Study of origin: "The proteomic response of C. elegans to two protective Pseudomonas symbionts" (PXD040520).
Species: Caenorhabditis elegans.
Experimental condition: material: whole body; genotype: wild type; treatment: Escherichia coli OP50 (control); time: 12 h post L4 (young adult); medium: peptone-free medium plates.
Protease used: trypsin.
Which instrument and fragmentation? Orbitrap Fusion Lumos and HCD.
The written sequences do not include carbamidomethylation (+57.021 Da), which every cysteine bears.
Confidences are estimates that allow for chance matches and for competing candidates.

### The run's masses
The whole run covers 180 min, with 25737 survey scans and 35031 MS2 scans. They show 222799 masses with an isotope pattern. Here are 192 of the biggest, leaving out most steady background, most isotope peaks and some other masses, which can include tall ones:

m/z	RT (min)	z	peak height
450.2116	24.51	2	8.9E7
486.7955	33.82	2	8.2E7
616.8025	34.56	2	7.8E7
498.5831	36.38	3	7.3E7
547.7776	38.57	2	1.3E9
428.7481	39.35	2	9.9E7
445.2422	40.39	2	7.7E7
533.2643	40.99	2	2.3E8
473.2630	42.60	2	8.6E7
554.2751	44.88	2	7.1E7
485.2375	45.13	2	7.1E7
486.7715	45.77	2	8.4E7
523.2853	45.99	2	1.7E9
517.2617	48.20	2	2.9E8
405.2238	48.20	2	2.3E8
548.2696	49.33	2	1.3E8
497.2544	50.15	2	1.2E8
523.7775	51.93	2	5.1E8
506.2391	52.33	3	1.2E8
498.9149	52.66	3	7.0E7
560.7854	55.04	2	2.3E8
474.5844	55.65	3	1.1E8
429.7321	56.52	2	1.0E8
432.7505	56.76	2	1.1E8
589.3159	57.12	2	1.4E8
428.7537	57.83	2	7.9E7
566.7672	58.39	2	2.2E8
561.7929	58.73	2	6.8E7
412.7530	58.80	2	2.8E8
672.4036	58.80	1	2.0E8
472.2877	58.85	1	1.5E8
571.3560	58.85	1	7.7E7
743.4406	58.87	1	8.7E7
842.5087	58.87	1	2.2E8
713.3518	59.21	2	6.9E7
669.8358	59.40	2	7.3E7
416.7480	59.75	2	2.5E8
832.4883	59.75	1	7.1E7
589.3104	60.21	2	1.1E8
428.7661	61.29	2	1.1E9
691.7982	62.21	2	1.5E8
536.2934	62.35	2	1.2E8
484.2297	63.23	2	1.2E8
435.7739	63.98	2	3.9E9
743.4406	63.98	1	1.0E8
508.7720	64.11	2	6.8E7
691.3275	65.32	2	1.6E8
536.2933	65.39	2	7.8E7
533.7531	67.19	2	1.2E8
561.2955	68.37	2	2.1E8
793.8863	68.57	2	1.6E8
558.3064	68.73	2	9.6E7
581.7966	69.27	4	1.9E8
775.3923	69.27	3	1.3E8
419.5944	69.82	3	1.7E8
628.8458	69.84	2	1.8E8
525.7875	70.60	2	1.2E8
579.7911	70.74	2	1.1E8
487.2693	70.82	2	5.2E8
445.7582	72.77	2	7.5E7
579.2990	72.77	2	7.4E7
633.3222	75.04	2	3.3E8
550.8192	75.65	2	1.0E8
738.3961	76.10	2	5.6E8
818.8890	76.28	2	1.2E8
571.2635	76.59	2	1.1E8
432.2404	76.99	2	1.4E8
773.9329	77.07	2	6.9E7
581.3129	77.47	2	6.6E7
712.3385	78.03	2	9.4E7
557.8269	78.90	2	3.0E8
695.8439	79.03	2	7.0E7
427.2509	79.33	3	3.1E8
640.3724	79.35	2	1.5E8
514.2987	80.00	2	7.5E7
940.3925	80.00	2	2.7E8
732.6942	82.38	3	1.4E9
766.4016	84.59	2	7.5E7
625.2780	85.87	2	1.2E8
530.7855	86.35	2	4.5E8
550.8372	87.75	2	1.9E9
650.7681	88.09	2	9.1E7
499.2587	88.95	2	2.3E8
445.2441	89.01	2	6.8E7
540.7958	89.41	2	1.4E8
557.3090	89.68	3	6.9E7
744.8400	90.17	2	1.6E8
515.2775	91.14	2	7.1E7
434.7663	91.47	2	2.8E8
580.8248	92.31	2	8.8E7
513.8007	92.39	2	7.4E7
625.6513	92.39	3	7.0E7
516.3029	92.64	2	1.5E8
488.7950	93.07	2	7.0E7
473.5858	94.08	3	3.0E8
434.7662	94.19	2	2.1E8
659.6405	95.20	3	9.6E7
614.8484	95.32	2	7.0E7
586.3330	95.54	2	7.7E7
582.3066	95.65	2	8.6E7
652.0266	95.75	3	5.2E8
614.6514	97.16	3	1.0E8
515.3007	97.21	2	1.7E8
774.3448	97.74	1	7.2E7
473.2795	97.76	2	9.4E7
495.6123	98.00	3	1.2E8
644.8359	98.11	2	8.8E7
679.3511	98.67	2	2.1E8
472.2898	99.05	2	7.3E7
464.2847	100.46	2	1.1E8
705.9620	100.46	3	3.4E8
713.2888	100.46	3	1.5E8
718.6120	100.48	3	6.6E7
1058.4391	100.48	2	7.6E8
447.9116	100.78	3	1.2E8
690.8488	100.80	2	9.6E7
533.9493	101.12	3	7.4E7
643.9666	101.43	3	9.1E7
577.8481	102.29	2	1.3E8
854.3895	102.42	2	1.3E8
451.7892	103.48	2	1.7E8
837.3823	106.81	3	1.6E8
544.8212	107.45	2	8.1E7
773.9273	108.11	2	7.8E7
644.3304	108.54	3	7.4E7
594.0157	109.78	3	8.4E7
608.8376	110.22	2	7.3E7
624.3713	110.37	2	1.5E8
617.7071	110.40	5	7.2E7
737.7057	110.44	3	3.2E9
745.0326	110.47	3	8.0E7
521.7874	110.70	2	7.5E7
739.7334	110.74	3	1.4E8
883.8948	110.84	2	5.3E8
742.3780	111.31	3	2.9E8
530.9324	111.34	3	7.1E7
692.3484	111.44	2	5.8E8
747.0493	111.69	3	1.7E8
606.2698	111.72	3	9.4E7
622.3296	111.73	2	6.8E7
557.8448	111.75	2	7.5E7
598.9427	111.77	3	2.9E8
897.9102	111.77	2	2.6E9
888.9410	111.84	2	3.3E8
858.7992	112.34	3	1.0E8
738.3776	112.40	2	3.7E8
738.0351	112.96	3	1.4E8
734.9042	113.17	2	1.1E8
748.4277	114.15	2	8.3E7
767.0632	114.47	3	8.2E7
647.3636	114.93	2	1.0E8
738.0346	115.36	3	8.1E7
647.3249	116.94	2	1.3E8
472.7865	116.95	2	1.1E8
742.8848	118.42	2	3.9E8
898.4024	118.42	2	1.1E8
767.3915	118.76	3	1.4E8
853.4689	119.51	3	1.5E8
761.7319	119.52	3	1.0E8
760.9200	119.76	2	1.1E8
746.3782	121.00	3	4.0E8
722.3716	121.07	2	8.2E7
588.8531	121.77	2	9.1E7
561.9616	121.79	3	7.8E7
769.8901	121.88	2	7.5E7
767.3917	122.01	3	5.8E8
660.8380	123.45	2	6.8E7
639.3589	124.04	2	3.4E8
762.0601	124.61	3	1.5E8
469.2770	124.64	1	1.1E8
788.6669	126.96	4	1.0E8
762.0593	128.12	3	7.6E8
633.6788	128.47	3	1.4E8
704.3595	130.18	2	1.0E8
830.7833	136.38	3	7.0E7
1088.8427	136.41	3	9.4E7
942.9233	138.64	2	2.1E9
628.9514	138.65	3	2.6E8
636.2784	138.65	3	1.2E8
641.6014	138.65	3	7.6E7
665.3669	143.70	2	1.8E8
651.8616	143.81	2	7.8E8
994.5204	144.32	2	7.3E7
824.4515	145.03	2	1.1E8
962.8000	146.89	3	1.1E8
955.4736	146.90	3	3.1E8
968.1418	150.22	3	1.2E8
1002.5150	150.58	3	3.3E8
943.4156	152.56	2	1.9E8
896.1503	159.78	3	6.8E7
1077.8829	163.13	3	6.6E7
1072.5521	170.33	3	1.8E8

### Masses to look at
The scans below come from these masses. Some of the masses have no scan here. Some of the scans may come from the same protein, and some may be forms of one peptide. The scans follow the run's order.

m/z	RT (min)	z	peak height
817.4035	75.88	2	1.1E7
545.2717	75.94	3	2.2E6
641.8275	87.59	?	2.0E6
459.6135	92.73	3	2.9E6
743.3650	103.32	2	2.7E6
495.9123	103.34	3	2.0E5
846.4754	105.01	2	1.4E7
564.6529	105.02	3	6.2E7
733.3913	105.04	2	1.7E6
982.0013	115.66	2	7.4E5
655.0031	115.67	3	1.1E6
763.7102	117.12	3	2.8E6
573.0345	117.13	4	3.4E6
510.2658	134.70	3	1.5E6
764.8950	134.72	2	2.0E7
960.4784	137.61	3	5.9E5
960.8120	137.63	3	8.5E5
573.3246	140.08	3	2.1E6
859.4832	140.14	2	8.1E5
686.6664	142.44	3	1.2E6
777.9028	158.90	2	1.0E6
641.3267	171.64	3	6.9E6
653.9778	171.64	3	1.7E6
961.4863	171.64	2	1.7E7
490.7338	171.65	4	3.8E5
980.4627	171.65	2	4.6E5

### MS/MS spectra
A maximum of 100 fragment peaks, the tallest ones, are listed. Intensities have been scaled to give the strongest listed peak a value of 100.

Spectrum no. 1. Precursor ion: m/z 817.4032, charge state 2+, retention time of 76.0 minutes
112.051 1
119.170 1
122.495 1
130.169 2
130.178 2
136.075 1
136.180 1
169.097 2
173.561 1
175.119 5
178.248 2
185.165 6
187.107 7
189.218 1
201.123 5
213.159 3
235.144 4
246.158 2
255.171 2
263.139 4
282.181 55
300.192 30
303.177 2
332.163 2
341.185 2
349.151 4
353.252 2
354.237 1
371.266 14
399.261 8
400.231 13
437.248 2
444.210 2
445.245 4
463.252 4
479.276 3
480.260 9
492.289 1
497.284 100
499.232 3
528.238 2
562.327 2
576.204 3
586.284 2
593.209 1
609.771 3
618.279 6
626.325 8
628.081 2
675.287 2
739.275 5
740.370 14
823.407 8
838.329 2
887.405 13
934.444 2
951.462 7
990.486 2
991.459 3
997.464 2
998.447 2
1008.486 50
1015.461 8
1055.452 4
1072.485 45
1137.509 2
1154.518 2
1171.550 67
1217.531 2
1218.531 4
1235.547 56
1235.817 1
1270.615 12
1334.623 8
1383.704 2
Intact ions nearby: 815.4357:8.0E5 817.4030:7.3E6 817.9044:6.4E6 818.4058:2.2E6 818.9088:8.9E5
Proposed sequence: VSLVYGQM[Oxidation]NEPPGAR
Match confidence: 99%
Could also be: none in contention
Source protein: ATP synthase subunit beta, mitochondrial (atp-2, P46561)
Identified fragments: 175.119 -> y1+, 246.158 -> y2+, 303.177 -> y3+, 400.231 -> y4+, 497.284 -> y5+, 626.325 -> y6+, 740.370 -> y7+, 887.405 -> y8+, 444.210 -> y8++, 1015.461 -> y9+, 1072.485 -> y10+, 1235.547 -> y11+, 618.279 -> y11++, 1334.623 -> y12+, 187.107 -> b2+, 300.192 -> b3+, 399.261 -> b4+, 562.327 -> b5+, 1008.486 -> b9+, 480.260 -> y5-NH3+, 823.407 -> y8-CH4SO+, 951.462 -> y9-CH4SO+, 997.464 -> y9-H2O+, 998.447 -> y9-NH3+, 499.232 -> y9-H2O++, 1055.452 -> y10-NH3+, 528.238 -> y10-NH3++, 1171.550 -> y11-CH4SO+, 1218.531 -> y11-NH3+, 609.771 -> y11-NH3++, 1270.615 -> y12-CH4SO+, 1383.704 -> y13-CH4SO+, 169.097 -> b2-H2O+, 282.181 -> b3-H2O+, 990.486 -> b9-H2O+, 991.459 -> b9-NH3+, 371.266 -> a4+, 185.165 -> int LV-CO, 201.123 -> int SL, 213.159 -> int LV, 235.144 -> int VY-CO, 263.139 -> int VY, 349.151 -> int YGQ, 463.252 -> int SLVY, 136.075 -> Imm-Y

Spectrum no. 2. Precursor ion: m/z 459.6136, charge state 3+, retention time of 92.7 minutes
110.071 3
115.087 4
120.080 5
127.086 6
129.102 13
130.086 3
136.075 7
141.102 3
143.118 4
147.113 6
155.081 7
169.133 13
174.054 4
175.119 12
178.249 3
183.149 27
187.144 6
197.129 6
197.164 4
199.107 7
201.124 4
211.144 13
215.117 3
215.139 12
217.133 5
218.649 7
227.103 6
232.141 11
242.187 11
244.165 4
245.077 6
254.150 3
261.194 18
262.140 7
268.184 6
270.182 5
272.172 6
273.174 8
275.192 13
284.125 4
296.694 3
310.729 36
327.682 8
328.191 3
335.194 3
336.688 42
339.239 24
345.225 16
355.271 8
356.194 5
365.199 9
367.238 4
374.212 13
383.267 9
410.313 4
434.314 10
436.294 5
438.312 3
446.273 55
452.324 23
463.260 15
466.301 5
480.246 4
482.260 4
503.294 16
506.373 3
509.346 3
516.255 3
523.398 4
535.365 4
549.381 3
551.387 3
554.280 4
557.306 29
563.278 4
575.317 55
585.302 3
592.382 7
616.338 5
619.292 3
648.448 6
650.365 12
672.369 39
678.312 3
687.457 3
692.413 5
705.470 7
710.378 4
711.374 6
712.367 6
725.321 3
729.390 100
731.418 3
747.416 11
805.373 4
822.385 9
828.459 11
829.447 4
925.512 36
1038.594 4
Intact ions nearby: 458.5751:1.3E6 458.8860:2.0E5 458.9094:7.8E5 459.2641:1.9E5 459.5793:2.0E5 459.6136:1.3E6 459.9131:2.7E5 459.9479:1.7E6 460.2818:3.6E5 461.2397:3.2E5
Proposed sequence: PIKIPVGPETLGR
Match confidence: 99%
Could also be: none in contention
Source protein: ATP synthase subunit beta, mitochondrial (atp-2, P46561)
Identified fragments: 175.119 -> y1+, 232.141 -> y2+, 345.225 -> y3+, 446.273 -> y4+, 575.317 -> y5+, 672.369 -> y6+, 336.688 -> y6++, 729.390 -> y7+, 365.199 -> y7++, 828.459 -> y8+, 925.512 -> y9+, 463.260 -> y9++, 1038.594 -> y10+, 211.144 -> b2+, 339.239 -> b3+, 452.324 -> b4+, 549.381 -> b5+, 275.192 -> b5++, 648.448 -> b6+, 705.470 -> b7+, 215.117 -> y2-NH3+, 557.306 -> y5-H2O+, 327.682 -> y6-H2O++, 711.374 -> y7-H2O+, 712.367 -> y7-NH3+, 356.194 -> y7-H2O++, 434.314 -> b4-H2O+, 687.457 -> b7-H2O+, 183.149 -> a2+, 127.086 -> int GP-CO, 155.081 -> int GP, 169.133 -> int PV-CO, 187.144 -> int TL-CO, 197.129 -> int PV, 199.107 -> int PE-CO, 215.139 -> int TL, 227.103 -> int PE, 242.187 -> int IK, 254.150 -> int PVG, 284.125 -> int GPE, 355.271 -> int IKI, 480.246 -> int PVGPE

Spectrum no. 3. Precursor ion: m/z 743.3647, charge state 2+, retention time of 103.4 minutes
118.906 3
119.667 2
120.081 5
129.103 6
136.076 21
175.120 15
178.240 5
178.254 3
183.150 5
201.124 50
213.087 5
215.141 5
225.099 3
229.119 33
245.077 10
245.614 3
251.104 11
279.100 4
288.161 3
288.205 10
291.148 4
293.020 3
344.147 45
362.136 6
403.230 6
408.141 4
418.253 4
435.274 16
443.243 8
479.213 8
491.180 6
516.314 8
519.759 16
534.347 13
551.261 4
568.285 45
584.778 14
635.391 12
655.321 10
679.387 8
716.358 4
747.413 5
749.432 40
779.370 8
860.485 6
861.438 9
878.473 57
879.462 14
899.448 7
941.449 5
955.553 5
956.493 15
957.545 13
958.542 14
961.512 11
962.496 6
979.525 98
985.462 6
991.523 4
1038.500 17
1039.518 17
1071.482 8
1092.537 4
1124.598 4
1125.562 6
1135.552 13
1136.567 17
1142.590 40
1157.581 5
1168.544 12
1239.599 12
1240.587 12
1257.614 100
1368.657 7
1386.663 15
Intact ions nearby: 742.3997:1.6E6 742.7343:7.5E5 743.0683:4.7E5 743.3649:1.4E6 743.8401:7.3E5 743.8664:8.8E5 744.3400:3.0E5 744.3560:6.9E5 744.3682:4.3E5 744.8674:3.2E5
Proposed sequence: VEDYTENTVFLR
Match confidence: 99%
Could also be: none in contention
Source protein: PAW domain-containing protein (CELE_Y50D4B.4, A0A0K3ASH9)
Identified fragments: 175.120 -> y1+, 288.205 -> y2+, 435.274 -> y3+, 534.347 -> y4+, 635.391 -> y5+, 749.432 -> y6+, 878.473 -> y7+, 979.525 -> y8+, 1142.590 -> y9+, 1257.614 -> y10+, 1386.663 -> y11+, 229.119 -> b2+, 344.147 -> b3+, 961.512 -> y8-H2O+, 962.496 -> y8-NH3+, 1125.562 -> y9-NH3+, 1239.599 -> y10-H2O+, 1240.587 -> y10-NH3+, 1368.657 -> y11-H2O+, 201.124 -> a2+, 245.077 -> int ED, 251.104 -> int DY-CO, 279.100 -> int DY, 408.141 -> int EDY, 120.081 -> Imm-F, 136.076 -> Imm-Y

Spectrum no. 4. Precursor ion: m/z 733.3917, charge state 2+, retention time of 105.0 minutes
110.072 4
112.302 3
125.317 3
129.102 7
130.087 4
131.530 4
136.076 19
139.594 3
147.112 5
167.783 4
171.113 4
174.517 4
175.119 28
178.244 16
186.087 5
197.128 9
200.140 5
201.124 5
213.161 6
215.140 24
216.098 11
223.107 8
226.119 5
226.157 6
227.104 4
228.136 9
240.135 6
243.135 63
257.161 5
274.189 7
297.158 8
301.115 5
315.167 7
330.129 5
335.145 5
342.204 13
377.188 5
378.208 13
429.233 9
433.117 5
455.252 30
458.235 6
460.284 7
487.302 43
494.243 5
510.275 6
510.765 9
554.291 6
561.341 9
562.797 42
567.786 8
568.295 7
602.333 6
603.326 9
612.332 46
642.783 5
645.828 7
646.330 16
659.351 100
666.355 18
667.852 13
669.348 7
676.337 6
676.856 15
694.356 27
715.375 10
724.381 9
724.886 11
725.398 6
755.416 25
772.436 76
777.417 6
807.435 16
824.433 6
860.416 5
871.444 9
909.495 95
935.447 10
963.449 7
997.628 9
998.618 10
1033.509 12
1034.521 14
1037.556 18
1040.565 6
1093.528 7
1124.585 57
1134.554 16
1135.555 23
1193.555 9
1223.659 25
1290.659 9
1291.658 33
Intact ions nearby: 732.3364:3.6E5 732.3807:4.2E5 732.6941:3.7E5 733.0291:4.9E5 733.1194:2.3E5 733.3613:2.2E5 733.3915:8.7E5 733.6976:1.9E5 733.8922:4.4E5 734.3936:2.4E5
Proposed sequence: LEVSQHLGDNVVR
Match confidence: 99%
Could also be: none in contention
Source protein: ATP synthase subunit beta, mitochondrial (atp-2, P46561)
Identified fragments: 175.119 -> y1+, 274.189 -> y2+, 487.302 -> y4+, 602.333 -> y5+, 659.351 -> y6+, 772.436 -> y7+, 909.495 -> y8+, 455.252 -> y8++, 1037.556 -> y9+, 1124.585 -> y10+, 562.797 -> y10++, 1223.659 -> y11+, 612.332 -> y11++, 676.856 -> y12++, 243.135 -> b2+, 342.204 -> b3+, 429.233 -> b4+, 694.356 -> b6+, 807.435 -> b7+, 1093.528 -> b10+, 1291.658 -> b12+, 257.161 -> y2-NH3+, 755.416 -> y7-NH3+, 378.208 -> y7-NH3++, 510.275 -> y9-H2O++, 510.765 -> y9-NH3++, 603.326 -> y11-H2O++, 667.852 -> y12-H2O++, 676.337 -> b6-H2O+, 215.140 -> a2+, 724.381 -> prec-H2O++, 724.886 -> prec-NH3++, 171.113 -> int LG, 216.098 -> int SQ, 297.158 -> int VSQ-H2O, 315.167 -> int VSQ, 110.072 -> Imm-H

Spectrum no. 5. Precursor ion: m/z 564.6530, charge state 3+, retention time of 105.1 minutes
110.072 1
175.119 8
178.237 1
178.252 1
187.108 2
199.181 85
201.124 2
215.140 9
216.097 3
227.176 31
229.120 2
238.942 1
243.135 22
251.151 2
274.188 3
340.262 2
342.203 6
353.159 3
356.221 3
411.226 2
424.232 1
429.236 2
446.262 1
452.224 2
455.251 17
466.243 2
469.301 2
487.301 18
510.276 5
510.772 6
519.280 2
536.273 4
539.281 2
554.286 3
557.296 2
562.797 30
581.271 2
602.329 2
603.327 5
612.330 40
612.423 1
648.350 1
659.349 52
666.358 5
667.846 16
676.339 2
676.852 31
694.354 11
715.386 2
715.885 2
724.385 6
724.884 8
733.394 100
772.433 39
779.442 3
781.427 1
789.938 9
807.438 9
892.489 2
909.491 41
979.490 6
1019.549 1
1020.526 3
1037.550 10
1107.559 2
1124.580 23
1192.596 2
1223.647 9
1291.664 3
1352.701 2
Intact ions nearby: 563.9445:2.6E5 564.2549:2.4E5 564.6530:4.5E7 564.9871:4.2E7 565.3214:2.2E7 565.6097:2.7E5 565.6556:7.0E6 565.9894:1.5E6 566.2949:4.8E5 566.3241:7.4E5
Relative to scan 4, this peptide measures about 226.17 Da heavier. The two peak together, so the shorter may have broken off the longer in the ion source. The peaks in common include that scan's y8+, y8++, y9+, y10+, y10++, y11+, y11++ and y12++. Moved by the same mass: that scan's b2+ to 469.301 (b4+ here).
Proposed sequence: LILEVSQHLGDNVVR
Match confidence: 99%
Could also be: none in contention
Source protein: ATP synthase subunit beta, mitochondrial (atp-2, P46561)
Identified fragments: 175.119 -> y1+, 274.188 -> y2+, 487.301 -> y4+, 602.329 -> y5+, 659.349 -> y6+, 772.433 -> y7+, 909.491 -> y8+, 455.251 -> y8++, 1037.550 -> y9+, 519.280 -> y9++, 1124.580 -> y10+, 562.797 -> y10++, 1223.647 -> y11+, 612.330 -> y11++, 1352.701 -> y12+, 676.852 -> y12++, 733.394 -> y13++, 789.938 -> y14++, 227.176 -> b2+, 340.262 -> b3+, 469.301 -> b4+, 603.327 -> b11++, 1019.549 -> y9-H2O+, 1020.526 -> y9-NH3+, 510.276 -> y9-H2O++, 510.772 -> y9-NH3++, 1107.559 -> y10-NH3+, 554.286 -> y10-NH3++, 667.846 -> y12-H2O++, 724.385 -> y13-H2O++, 724.884 -> y13-NH3++, 781.427 -> y14-NH3++, 199.181 -> a2+, 187.108 -> int VS, 201.124 -> int EV-CO, 215.140 -> int LE-CO, 216.097 -> int SQ, 229.120 -> int EV, 243.135 -> int LE, 251.151 -> int HL, 342.203 -> int LEV, 353.159 -> int SQH, 356.221 -> int ILE, 429.236 -> int LEVS, 452.224 -> int VSQH, 466.243 -> int SQHL, 110.072 -> Imm-H

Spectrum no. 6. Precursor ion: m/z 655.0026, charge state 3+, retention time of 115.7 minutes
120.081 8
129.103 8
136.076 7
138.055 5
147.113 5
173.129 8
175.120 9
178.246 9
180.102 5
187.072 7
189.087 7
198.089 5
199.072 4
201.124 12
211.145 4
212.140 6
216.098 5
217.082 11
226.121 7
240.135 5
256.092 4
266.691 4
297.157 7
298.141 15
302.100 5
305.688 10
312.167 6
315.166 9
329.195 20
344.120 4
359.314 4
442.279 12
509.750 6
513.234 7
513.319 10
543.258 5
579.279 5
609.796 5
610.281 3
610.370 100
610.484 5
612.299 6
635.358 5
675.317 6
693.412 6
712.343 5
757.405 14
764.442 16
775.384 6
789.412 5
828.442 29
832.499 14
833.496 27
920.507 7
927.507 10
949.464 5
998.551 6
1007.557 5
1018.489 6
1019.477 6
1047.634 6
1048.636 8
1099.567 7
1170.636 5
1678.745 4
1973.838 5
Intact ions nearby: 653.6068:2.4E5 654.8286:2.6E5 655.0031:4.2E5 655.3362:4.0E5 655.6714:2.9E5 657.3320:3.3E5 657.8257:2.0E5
Proposed sequence: DTVNTVYATAVAM[Oxidation]PALPGR
Match confidence: 99%
Could also be: none in contention
Source protein: Nematode cuticle collagen N-terminal domain-containing protein (col-122, Q22183)
Identified fragments: 175.120 -> y1+, 329.195 -> y3+, 442.279 -> y4+, 513.319 -> y5+, 610.370 -> y6+, 305.688 -> y6++, 757.405 -> y7+, 828.442 -> y8+, 927.507 -> y9+, 998.551 -> y10+, 1170.636 -> y12+, 217.082 -> b2+, 312.167 -> y3-NH3+, 693.412 -> y7-CH4SO+, 764.442 -> y8-CH4SO+, 199.072 -> b2-H2O+, 298.141 -> b3-H2O+, 513.234 -> b5-H2O+, 612.299 -> b6-H2O+, 1018.489 -> b10-H2O+, 1019.477 -> b10-NH3+, 189.087 -> a2+, 173.129 -> int TV-CO, 198.089 -> int NT-H2O, 201.124 -> int TV, 211.145 -> int LP, 216.098 -> int NT, 297.157 -> int TVN-H2O, 315.166 -> int TVN, 136.076 -> Imm-Y

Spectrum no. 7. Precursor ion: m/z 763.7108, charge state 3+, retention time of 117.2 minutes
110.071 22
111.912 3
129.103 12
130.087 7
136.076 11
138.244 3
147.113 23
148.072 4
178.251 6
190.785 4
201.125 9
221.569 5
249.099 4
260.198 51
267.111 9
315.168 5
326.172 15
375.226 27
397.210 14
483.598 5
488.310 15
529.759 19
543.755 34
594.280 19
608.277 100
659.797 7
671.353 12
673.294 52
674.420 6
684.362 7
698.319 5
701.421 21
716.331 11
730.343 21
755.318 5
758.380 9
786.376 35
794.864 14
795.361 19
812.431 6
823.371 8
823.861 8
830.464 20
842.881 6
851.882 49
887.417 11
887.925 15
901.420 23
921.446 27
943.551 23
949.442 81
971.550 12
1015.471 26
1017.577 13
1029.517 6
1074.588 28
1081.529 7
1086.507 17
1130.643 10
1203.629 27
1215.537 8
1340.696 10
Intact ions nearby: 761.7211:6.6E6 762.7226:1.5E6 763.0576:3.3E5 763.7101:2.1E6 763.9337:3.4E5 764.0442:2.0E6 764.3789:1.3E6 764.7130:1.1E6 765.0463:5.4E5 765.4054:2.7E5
Proposed sequence: TREGNDLYHEMIEGGVIDLK
Match confidence: 99%
Could also be: none in contention
Source protein: ATP synthase subunit beta, mitochondrial (atp-2, P46561)
Identified fragments: 147.113 -> y1+, 260.198 -> y2+, 375.226 -> y3+, 488.310 -> y4+, 701.421 -> y7+, 830.464 -> y8+, 943.551 -> y9+, 1074.588 -> y10+, 1203.629 -> y11+, 1340.696 -> y12+, 673.294 -> b6+, 786.376 -> b7+, 949.442 -> b8+, 1086.507 -> b9+, 543.755 -> b9++, 1215.537 -> b10+, 608.277 -> b10++, 730.343 -> b12++, 794.864 -> b13++, 823.371 -> b14++, 851.882 -> b15++, 901.420 -> b16++, 1015.471 -> b18++, 129.103 -> y1-H2O+, 130.087 -> y1-NH3+, 842.881 -> b15-H2O++, 758.380 -> a7+, 921.446 -> a8+, 249.099 -> int HE-H2O, 267.111 -> int HE, 110.071 -> Imm-H, 136.076 -> Imm-Y, 795.361 -> b13++ M+1

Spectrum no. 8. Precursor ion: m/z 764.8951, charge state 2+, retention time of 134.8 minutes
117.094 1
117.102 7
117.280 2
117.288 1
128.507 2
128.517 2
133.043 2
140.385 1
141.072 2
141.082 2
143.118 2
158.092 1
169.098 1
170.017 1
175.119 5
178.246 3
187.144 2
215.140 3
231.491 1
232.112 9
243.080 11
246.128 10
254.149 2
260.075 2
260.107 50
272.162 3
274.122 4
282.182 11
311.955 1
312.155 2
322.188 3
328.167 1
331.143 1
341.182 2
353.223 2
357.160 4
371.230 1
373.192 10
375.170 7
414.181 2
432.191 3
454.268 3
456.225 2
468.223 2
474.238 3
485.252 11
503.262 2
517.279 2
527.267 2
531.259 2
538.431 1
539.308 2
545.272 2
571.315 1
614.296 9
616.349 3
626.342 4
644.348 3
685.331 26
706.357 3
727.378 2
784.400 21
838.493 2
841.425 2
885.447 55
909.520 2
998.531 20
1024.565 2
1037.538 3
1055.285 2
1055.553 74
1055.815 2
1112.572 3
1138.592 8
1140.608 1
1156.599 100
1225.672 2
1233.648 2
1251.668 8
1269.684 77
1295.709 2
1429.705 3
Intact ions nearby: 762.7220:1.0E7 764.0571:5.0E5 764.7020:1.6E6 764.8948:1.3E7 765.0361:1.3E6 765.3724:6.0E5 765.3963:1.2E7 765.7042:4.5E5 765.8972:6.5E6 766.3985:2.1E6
Proposed sequence: VCLTGLTVAEYFR
Match confidence: 99%
Could also be: none in contention
Source protein: ATP synthase subunit beta, mitochondrial (atp-2, P46561)
Identified fragments: 175.119 -> y1+, 322.188 -> y2+, 485.252 -> y3+, 614.296 -> y4+, 685.331 -> y5+, 784.400 -> y6+, 885.447 -> y7+, 998.531 -> y8+, 1055.553 -> y9+, 1156.599 -> y10+, 1269.684 -> y11+, 1429.705 -> y12+, 260.107 -> b2+, 373.192 -> b3+, 474.238 -> b4+, 531.259 -> b5+, 644.348 -> b6+, 158.092 -> y1-NH3+, 468.223 -> y3-NH3+, 1037.538 -> y9-H2O+, 1138.592 -> y10-H2O+, 1251.668 -> y11-H2O+, 706.357 -> y12-H2O++, 456.225 -> b4-H2O+, 727.378 -> b7-H2O+, 232.112 -> a2+, 503.262 -> a5+, 616.349 -> a6+, 187.144 -> int LT-CO, 215.140 -> int LT, 246.128 -> int CL-CO, 254.149 -> int LTG-H2O, 272.162 -> int LTG, 274.122 -> int CL, 357.160 -> int CLT-H2O, 371.230 -> int GLTV, 375.170 -> int CLT, 432.191 -> int CLTG, 133.043 -> Imm-C(cam)

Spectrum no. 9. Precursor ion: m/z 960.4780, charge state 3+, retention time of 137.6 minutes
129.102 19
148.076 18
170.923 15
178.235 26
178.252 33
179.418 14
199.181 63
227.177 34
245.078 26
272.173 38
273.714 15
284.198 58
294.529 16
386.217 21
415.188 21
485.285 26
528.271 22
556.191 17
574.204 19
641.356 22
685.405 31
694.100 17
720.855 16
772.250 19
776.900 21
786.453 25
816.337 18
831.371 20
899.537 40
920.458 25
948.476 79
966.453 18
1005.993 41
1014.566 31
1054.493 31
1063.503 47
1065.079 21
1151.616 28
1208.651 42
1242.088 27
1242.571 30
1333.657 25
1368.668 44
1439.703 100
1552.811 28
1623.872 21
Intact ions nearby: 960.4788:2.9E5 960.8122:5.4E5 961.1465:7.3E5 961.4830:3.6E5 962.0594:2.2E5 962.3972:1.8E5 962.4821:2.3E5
Proposed sequence: IIGIDEIDN[Deamidated]GGGTAIACGHDLTSIVNPR
Match confidence: 95%
Could also be: none in contention
Source protein: PAW domain-containing protein (CELE_Y50D4B.4, A0A0K3ASH9)
Identified fragments: 272.173 -> y2+, 386.217 -> y3+, 485.285 -> y4+, 685.405 -> y6+, 786.453 -> y7+, 899.537 -> y8+, 1014.566 -> y9+, 1151.616 -> y10+, 1208.651 -> y11+, 1368.668 -> y12+, 1439.703 -> y13+, 1552.811 -> y14+, 776.900 -> y14++, 948.476 -> y19++, 1005.993 -> y20++, 1063.503 -> y21++, 1242.088 -> y24++, 227.177 -> b2+, 284.198 -> b3+, 641.356 -> b6+, 1054.493 -> y21-H2O++, 199.181 -> a2+, 245.078 -> int DE, 415.188 -> int GIDE

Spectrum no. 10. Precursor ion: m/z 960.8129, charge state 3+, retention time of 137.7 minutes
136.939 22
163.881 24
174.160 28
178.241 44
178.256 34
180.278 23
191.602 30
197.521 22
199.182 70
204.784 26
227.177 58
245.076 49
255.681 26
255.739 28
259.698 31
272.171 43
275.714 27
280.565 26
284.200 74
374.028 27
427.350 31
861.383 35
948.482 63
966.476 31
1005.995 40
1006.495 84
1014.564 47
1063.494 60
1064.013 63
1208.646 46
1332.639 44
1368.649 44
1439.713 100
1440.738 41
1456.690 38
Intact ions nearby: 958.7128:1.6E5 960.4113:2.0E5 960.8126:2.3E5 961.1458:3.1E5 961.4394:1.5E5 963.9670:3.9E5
Proposed sequence: IIGIDEIDN[Deamidated]GGGTAIACGHDLTSIVNPR as its M+1 isotope
Match confidence: 90%
Could also be: none in contention
Source protein: PAW domain-containing protein (CELE_Y50D4B.4, A0A0K3ASH9)
Identified fragments: 272.171 -> y2+, 1014.564 -> y9+, 1208.646 -> y11+, 1368.649 -> y12+, 1439.713 -> y13+, 948.482 -> y19++, 1005.995 -> y20++, 1063.494 -> y21++, 227.177 -> b2+, 284.200 -> b3+, 1440.738 -> b15+, 966.476 -> b9-H2O+, 199.182 -> a2+, 1006.495 -> y20++ M+1

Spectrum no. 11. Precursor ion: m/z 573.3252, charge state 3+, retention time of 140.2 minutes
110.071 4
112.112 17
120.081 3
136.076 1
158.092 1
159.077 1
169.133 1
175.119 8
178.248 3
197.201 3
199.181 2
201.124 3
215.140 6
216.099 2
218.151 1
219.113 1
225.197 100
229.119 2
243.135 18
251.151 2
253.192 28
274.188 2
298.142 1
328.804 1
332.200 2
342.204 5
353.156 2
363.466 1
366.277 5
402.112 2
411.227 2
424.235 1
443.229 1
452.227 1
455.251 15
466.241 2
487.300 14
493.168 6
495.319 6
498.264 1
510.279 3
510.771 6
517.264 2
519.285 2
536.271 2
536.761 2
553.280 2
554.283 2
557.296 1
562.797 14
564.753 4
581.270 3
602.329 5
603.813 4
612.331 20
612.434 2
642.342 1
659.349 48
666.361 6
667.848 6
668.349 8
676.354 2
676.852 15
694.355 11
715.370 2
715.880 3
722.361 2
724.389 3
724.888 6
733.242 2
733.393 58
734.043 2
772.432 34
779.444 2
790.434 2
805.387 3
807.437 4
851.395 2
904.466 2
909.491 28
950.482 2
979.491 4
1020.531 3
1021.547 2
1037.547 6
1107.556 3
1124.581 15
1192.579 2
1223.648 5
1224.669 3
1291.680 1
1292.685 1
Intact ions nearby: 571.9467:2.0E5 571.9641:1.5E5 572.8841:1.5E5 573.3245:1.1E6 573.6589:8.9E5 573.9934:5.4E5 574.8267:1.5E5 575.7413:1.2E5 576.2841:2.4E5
Compared with scan 5, the neutral mass is about 26.02 Da heavier. The peaks in common include that scan's y9+, y9++, y10+, y10++, y11+, y11++, y12++ and y13++. Moved by the same mass: that scan's b2+ to 253.192, b3+ to 366.277, b4+ to 495.319.
Proposed sequence: [Delta:H(2)C(2)]-LILEVSQHLGDNVVR
Match confidence: 80%
Could also be: none of these, 20%
Source protein: ATP synthase subunit beta, mitochondrial (atp-2, P46561), if the peptide is right
Identified fragments: 175.119 -> y1+, 274.188 -> y2+, 487.300 -> y4+, 602.329 -> y5+, 659.349 -> y6+, 772.432 -> y7+, 909.491 -> y8+, 455.251 -> y8++, 1037.547 -> y9+, 519.285 -> y9++, 1124.581 -> y10+, 562.797 -> y10++, 1223.648 -> y11+, 612.331 -> y11++, 676.852 -> y12++, 733.393 -> y13++, 253.192 -> b2+, 366.277 -> b3+, 495.319 -> b4+, 158.092 -> y1-NH3+, 1020.531 -> y9-NH3+, 510.279 -> y9-H2O++, 510.771 -> y9-NH3++, 1107.556 -> y10-NH3+, 554.283 -> y10-NH3++, 603.813 -> y11-NH3++, 667.848 -> y12-H2O++, 724.389 -> y13-H2O++, 724.888 -> y13-NH3++, 112.112 -> a1+, 225.197 -> a2+, 201.124 -> int EV-CO, 215.140 -> int LE-CO, 216.099 -> int SQ, 229.119 -> int EV, 243.135 -> int LE, 251.151 -> int HL, 342.204 -> int LEV, 353.156 -> int SQH, 452.227 -> int VSQH, 466.241 -> int SQHL, 110.071 -> Imm-H, 668.349 -> y12-H2O++ M+1

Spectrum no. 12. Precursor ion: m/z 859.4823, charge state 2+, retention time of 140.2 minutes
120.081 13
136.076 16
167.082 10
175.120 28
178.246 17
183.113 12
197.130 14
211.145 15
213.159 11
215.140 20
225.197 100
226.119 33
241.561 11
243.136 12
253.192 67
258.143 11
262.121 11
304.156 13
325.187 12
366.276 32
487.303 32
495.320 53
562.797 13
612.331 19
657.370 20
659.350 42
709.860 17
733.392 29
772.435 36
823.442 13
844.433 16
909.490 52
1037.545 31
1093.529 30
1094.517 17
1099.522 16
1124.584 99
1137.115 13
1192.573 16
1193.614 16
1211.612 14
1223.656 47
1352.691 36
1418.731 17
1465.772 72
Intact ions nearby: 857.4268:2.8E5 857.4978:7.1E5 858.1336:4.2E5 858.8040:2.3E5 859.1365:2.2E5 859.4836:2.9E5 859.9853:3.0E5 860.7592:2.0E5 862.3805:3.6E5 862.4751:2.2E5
Against scan 5, the neutral mass is about 26.01 Da heavier. The peaks in common include that scan's y8+, y9+, y10+, y10++, y11+, y11++, y12+ and y13++. Moved by the same mass: scan 5's b2+ to 253.192, b3+ to 366.276, b4+ to 495.320.
Proposed sequence: [Delta:H(2)C(2)]-LILEVSQHLGDNVVR
Match confidence: 80%
Could also be: none of these, 20%
Source protein: ATP synthase subunit beta, mitochondrial (atp-2, P46561), if the peptide is right
Identified fragments: 175.120 -> y1+, 487.303 -> y4+, 659.350 -> y6+, 772.435 -> y7+, 909.490 -> y8+, 1037.545 -> y9+, 1124.584 -> y10+, 562.797 -> y10++, 1223.656 -> y11+, 612.331 -> y11++, 1352.691 -> y12+, 1465.772 -> y13+, 733.392 -> y13++, 253.192 -> b2+, 366.276 -> b3+, 495.320 -> b4+, 225.197 -> a2+, 215.140 -> int LE-CO, 243.136 -> int LE

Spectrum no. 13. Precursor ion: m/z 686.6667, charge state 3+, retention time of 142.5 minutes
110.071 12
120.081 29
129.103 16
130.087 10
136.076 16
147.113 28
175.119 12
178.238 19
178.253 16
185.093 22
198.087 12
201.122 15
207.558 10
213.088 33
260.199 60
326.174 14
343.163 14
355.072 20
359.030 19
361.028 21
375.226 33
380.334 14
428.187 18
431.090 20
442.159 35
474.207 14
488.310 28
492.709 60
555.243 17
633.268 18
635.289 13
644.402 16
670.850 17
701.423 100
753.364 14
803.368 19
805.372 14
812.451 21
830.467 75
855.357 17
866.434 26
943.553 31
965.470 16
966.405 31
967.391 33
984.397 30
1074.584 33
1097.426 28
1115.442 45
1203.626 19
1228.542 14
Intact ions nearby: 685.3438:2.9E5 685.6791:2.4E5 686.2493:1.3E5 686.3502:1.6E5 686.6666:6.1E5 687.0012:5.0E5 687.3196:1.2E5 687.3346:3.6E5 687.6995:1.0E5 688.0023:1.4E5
Compared with scan 7, this peptide measures about 231.13 Da lighter. Recurring here: scan 7's y2+, y3+, y4+, y7+, y8+, y9+, y10+ and y11+. Shifted by that mass, divided by the ion's charge: scan 7's b6+ to 442.159 (b4+ here), b7+ to 555.243 (b5+ here), b9+ to 855.357 (b7+ here), b9++ to 428.187 (b7++ here), b10+ to 984.397 (b8+ here).
Proposed sequence: [Delta:H(2)C(2)]-EGNDLYHEMIEGGVIDLK
Match confidence: 85%
Could also be: none of these, 15%
Source protein: ATP synthase subunit beta, mitochondrial (atp-2, P46561)
Identified fragments: 147.113 -> y1+, 260.199 -> y2+, 375.226 -> y3+, 488.310 -> y4+, 644.402 -> y6+, 701.423 -> y7+, 830.467 -> y8+, 943.553 -> y9+, 1074.584 -> y10+, 1203.626 -> y11+, 670.850 -> y12++, 866.434 -> y15++, 213.088 -> b2+, 442.159 -> b4+, 555.243 -> b5+, 855.357 -> b7+, 428.187 -> b7++, 984.397 -> b8+, 492.709 -> b8++, 1115.442 -> b9+, 1228.542 -> b10+, 129.103 -> y1-H2O+, 130.087 -> y1-NH3+, 812.451 -> y8-H2O+, 966.405 -> b8-H2O+, 967.391 -> b8-NH3+, 1097.426 -> b9-H2O+, 185.093 -> a2+, 343.163 -> int NDL, 110.071 -> Imm-H, 136.076 -> Imm-Y

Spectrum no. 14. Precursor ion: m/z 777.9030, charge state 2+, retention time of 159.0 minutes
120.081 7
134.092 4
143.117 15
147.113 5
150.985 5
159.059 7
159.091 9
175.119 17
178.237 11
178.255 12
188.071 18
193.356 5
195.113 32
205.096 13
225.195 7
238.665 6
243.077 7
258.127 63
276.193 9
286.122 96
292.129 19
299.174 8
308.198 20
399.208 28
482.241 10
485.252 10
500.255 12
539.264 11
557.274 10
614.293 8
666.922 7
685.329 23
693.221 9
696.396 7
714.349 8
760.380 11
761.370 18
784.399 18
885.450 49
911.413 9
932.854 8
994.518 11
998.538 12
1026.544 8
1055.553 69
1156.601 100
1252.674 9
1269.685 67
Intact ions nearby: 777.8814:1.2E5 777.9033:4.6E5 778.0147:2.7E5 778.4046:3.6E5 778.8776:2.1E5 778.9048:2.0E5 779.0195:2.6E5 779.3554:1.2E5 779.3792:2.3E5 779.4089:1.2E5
Relative to scan 8, this peptide measures about 26.02 Da heavier. The peaks in common include that scan's y4+, y5+, y6+, y7+, y8+, y9+, y10+ and y11+. Shifted by that mass: scan 8's b2+ to 286.122, b3+ to 399.208, b4+ to 500.255, b5+ to 557.274.
Proposed sequence: [Delta:H(2)C(2)]-VCLTGLTVAEYFR
Match confidence: 85%
Could also be: none of these, 15%
Source protein: ATP synthase subunit beta, mitochondrial (atp-2, P46561)
Identified fragments: 175.119 -> y1+, 485.252 -> y3+, 614.293 -> y4+, 685.329 -> y5+, 784.399 -> y6+, 885.450 -> y7+, 998.538 -> y8+, 1055.553 -> y9+, 1156.601 -> y10+, 1269.685 -> y11+, 286.122 -> b2+, 399.208 -> b3+, 500.255 -> b4+, 557.274 -> b5+, 1252.674 -> y11-NH3+, 482.241 -> b4-H2O+, 539.264 -> b5-H2O+, 258.127 -> a2+, 120.081 -> Imm-F

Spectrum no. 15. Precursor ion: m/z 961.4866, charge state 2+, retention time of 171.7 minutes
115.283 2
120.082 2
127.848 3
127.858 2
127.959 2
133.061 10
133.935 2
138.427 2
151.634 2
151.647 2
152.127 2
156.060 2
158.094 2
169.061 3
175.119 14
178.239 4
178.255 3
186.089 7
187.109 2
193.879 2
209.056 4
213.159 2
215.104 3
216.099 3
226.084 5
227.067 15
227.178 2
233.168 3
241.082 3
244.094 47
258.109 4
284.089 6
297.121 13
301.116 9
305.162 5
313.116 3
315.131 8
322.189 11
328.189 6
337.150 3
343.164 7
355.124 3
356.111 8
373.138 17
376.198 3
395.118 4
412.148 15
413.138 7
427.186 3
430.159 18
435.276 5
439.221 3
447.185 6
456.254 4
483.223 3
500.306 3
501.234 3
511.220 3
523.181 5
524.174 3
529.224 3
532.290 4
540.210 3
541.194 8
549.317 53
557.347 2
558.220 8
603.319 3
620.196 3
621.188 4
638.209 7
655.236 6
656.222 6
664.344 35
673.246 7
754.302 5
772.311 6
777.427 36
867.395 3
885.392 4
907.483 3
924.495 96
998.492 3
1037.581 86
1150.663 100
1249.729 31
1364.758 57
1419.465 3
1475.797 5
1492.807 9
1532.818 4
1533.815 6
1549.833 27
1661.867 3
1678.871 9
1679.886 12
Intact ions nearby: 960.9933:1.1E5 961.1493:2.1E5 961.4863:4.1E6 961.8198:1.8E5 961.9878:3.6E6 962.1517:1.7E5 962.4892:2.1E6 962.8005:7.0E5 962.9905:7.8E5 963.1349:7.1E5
Proposed sequence: DQEGQDVLLFIDNIFR
Match confidence: 99%
Could also be: none in contention
Source protein: ATP synthase subunit beta, mitochondrial (atp-2, P46561)
Identified fragments: 175.119 -> y1+, 322.189 -> y2+, 435.276 -> y3+, 549.317 -> y4+, 664.344 -> y5+, 777.427 -> y6+, 924.495 -> y7+, 1037.581 -> y8+, 1150.663 -> y9+, 1249.729 -> y10+, 1364.758 -> y11+, 1492.807 -> y12+, 1549.833 -> y13+, 1678.871 -> y14+, 244.094 -> b2+, 373.138 -> b3+, 430.159 -> b4+, 558.220 -> b5+, 673.246 -> b6+, 772.311 -> b7+, 885.392 -> b8+, 998.492 -> b9+, 158.094 -> y1-NH3+, 305.162 -> y2-NH3+, 532.290 -> y4-NH3+, 907.483 -> y7-NH3+, 1475.797 -> y12-NH3+, 1532.818 -> y13-NH3+, 1661.867 -> y14-NH3+, 226.084 -> b2-H2O+, 227.067 -> b2-NH3+, 355.124 -> b3-H2O+, 356.111 -> b3-NH3+, 412.148 -> b4-H2O+, 413.138 -> b4-NH3+, 540.210 -> b5-H2O+, 541.194 -> b5-NH3+, 655.236 -> b6-H2O+, 656.222 -> b6-NH3+, 754.302 -> b7-H2O+, 867.395 -> b8-H2O+, 216.099 -> a2+, 186.089 -> int GQ, 187.109 -> int DV-CO, 213.159 -> int VL, 215.104 -> int DV, 227.178 -> int LL, 258.109 -> int QE, 297.121 -> int QEG-H2O, 301.116 -> int GQD, 315.131 -> int QEG, 328.189 -> int DVL, 343.164 -> int QDV, 120.082 -> Imm-F, 1533.815 -> y13-NH3+ M+1, 1679.886 -> y14+ M+1

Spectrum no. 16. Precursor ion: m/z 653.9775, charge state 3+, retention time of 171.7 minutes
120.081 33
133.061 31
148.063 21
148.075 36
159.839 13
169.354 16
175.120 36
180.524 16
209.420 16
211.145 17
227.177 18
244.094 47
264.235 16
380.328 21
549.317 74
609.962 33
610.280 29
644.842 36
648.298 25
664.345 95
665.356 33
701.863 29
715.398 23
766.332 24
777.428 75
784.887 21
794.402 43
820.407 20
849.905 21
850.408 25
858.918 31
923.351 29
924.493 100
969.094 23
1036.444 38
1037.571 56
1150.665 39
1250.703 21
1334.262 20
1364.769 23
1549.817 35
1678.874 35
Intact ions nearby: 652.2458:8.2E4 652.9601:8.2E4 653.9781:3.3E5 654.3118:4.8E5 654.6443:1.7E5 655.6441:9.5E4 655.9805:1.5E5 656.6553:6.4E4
Compared with scan 15, this peptide measures about 37.95 Da heavier. Shared peaks include that scan's b2+, y1+, y4+, y5+, y6+, y7+, y8+ and y9+. Moved by the same mass: scan 15's b8+ to 923.351, b9+ to 1036.444.
Proposed sequence: DQEGQDVLLFIDNIFR, carrying a potassium ion in place of a proton (+37.956 Da) at an undetermined site
Match confidence: 90%
Could also be: none in contention
Source protein: ATP synthase subunit beta, mitochondrial (atp-2, P46561)
Identified fragments: 175.120 -> y1+, 549.317 -> y4+, 664.345 -> y5+, 777.428 -> y6+, 924.493 -> y7+, 1037.571 -> y8+, 1150.665 -> y9+, 701.863 -> y11++, 794.402 -> y13++, 858.918 -> y14++, 244.094 -> b2+, 923.351 -> b8+, 1036.444 -> b9+, 850.408 -> y14-NH3++, 648.298 -> prec-NH3+++, 227.177 -> int LL, 120.081 -> Imm-F

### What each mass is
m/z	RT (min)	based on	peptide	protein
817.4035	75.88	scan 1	VSLVYGQM[Oxidation]NEPPGAR	atp-2
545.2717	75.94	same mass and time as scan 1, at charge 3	VSLVYGQM[Oxidation]NEPPGAR	atp-2
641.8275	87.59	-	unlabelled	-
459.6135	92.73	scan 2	PIKIPVGPETLGR	atp-2
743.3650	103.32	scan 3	VEDYTENTVFLR	PAW domain-containing protein (A0A0K3ASH9)
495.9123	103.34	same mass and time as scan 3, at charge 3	VEDYTENTVFLR	PAW domain-containing protein (A0A0K3ASH9)
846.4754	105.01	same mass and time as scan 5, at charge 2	LILEVSQHLGDNVVR	atp-2
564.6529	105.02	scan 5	LILEVSQHLGDNVVR	atp-2
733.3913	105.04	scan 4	LEVSQHLGDNVVR	atp-2
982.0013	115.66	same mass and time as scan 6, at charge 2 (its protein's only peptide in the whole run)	DTVNTVYATAVAM[Oxidation]PALPGR	col-122 (rests on one peptide)
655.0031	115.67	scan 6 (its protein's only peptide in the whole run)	DTVNTVYATAVAM[Oxidation]PALPGR	col-122 (rests on one peptide)
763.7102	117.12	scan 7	TREGNDLYHEMIEGGVIDLK	atp-2
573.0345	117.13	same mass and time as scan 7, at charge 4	TREGNDLYHEMIEGGVIDLK	atp-2
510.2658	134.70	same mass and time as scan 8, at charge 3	VCLTGLTVAEYFR	atp-2
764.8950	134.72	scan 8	VCLTGLTVAEYFR	atp-2
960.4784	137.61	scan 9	IIGIDEIDN[Deamidated]GGGTAIACGHDLTSIVNPR	PAW domain-containing protein (A0A0K3ASH9)
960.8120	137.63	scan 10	IIGIDEIDN[Deamidated]GGGTAIACGHDLTSIVNPR as its M+1 isotope	PAW domain-containing protein (A0A0K3ASH9)
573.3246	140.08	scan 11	[Delta:H(2)C(2)]-LILEVSQHLGDNVVR (uncertain)	atp-2, if the peptide is right
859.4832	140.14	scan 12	[Delta:H(2)C(2)]-LILEVSQHLGDNVVR (uncertain)	atp-2, if the peptide is right
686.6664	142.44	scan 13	[Delta:H(2)C(2)]-EGNDLYHEMIEGGVIDLK	atp-2
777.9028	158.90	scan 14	[Delta:H(2)C(2)]-VCLTGLTVAEYFR	atp-2
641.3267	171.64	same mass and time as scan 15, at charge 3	DQEGQDVLLFIDNIFR	atp-2
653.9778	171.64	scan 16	DQEGQDVLLFIDNIFR + a potassium ion in place of a proton (+37.956 Da) (site open)	atp-2
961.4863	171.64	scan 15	DQEGQDVLLFIDNIFR	atp-2
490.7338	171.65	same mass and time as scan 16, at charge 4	DQEGQDVLLFIDNIFR plus a potassium ion in place of a proton (+37.956 Da), site not determined	atp-2
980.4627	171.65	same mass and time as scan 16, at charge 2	DQEGQDVLLFIDNIFR with a potassium ion in place of a proton (+37.956 Da); the site is not settled	atp-2

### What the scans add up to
- Scans 1, 2, 4, 5, 7, 8, 13, 14, 15 and 16: 8 peptides of ATP synthase subunit beta, mitochondrial (atp-2, P46561). These scans cover residues 104-118, 140-152, 249-268, 274-288 and 291-319 of its 538 residues. Scans 11 and 12 may belong here too.
- Scans 3, 9 and 10: 2 peptides of PAW domain-containing protein (CELE_Y50D4B.4, A0A0K3ASH9). These scans cover residues 304-315 and 345-372 of its 791 residues.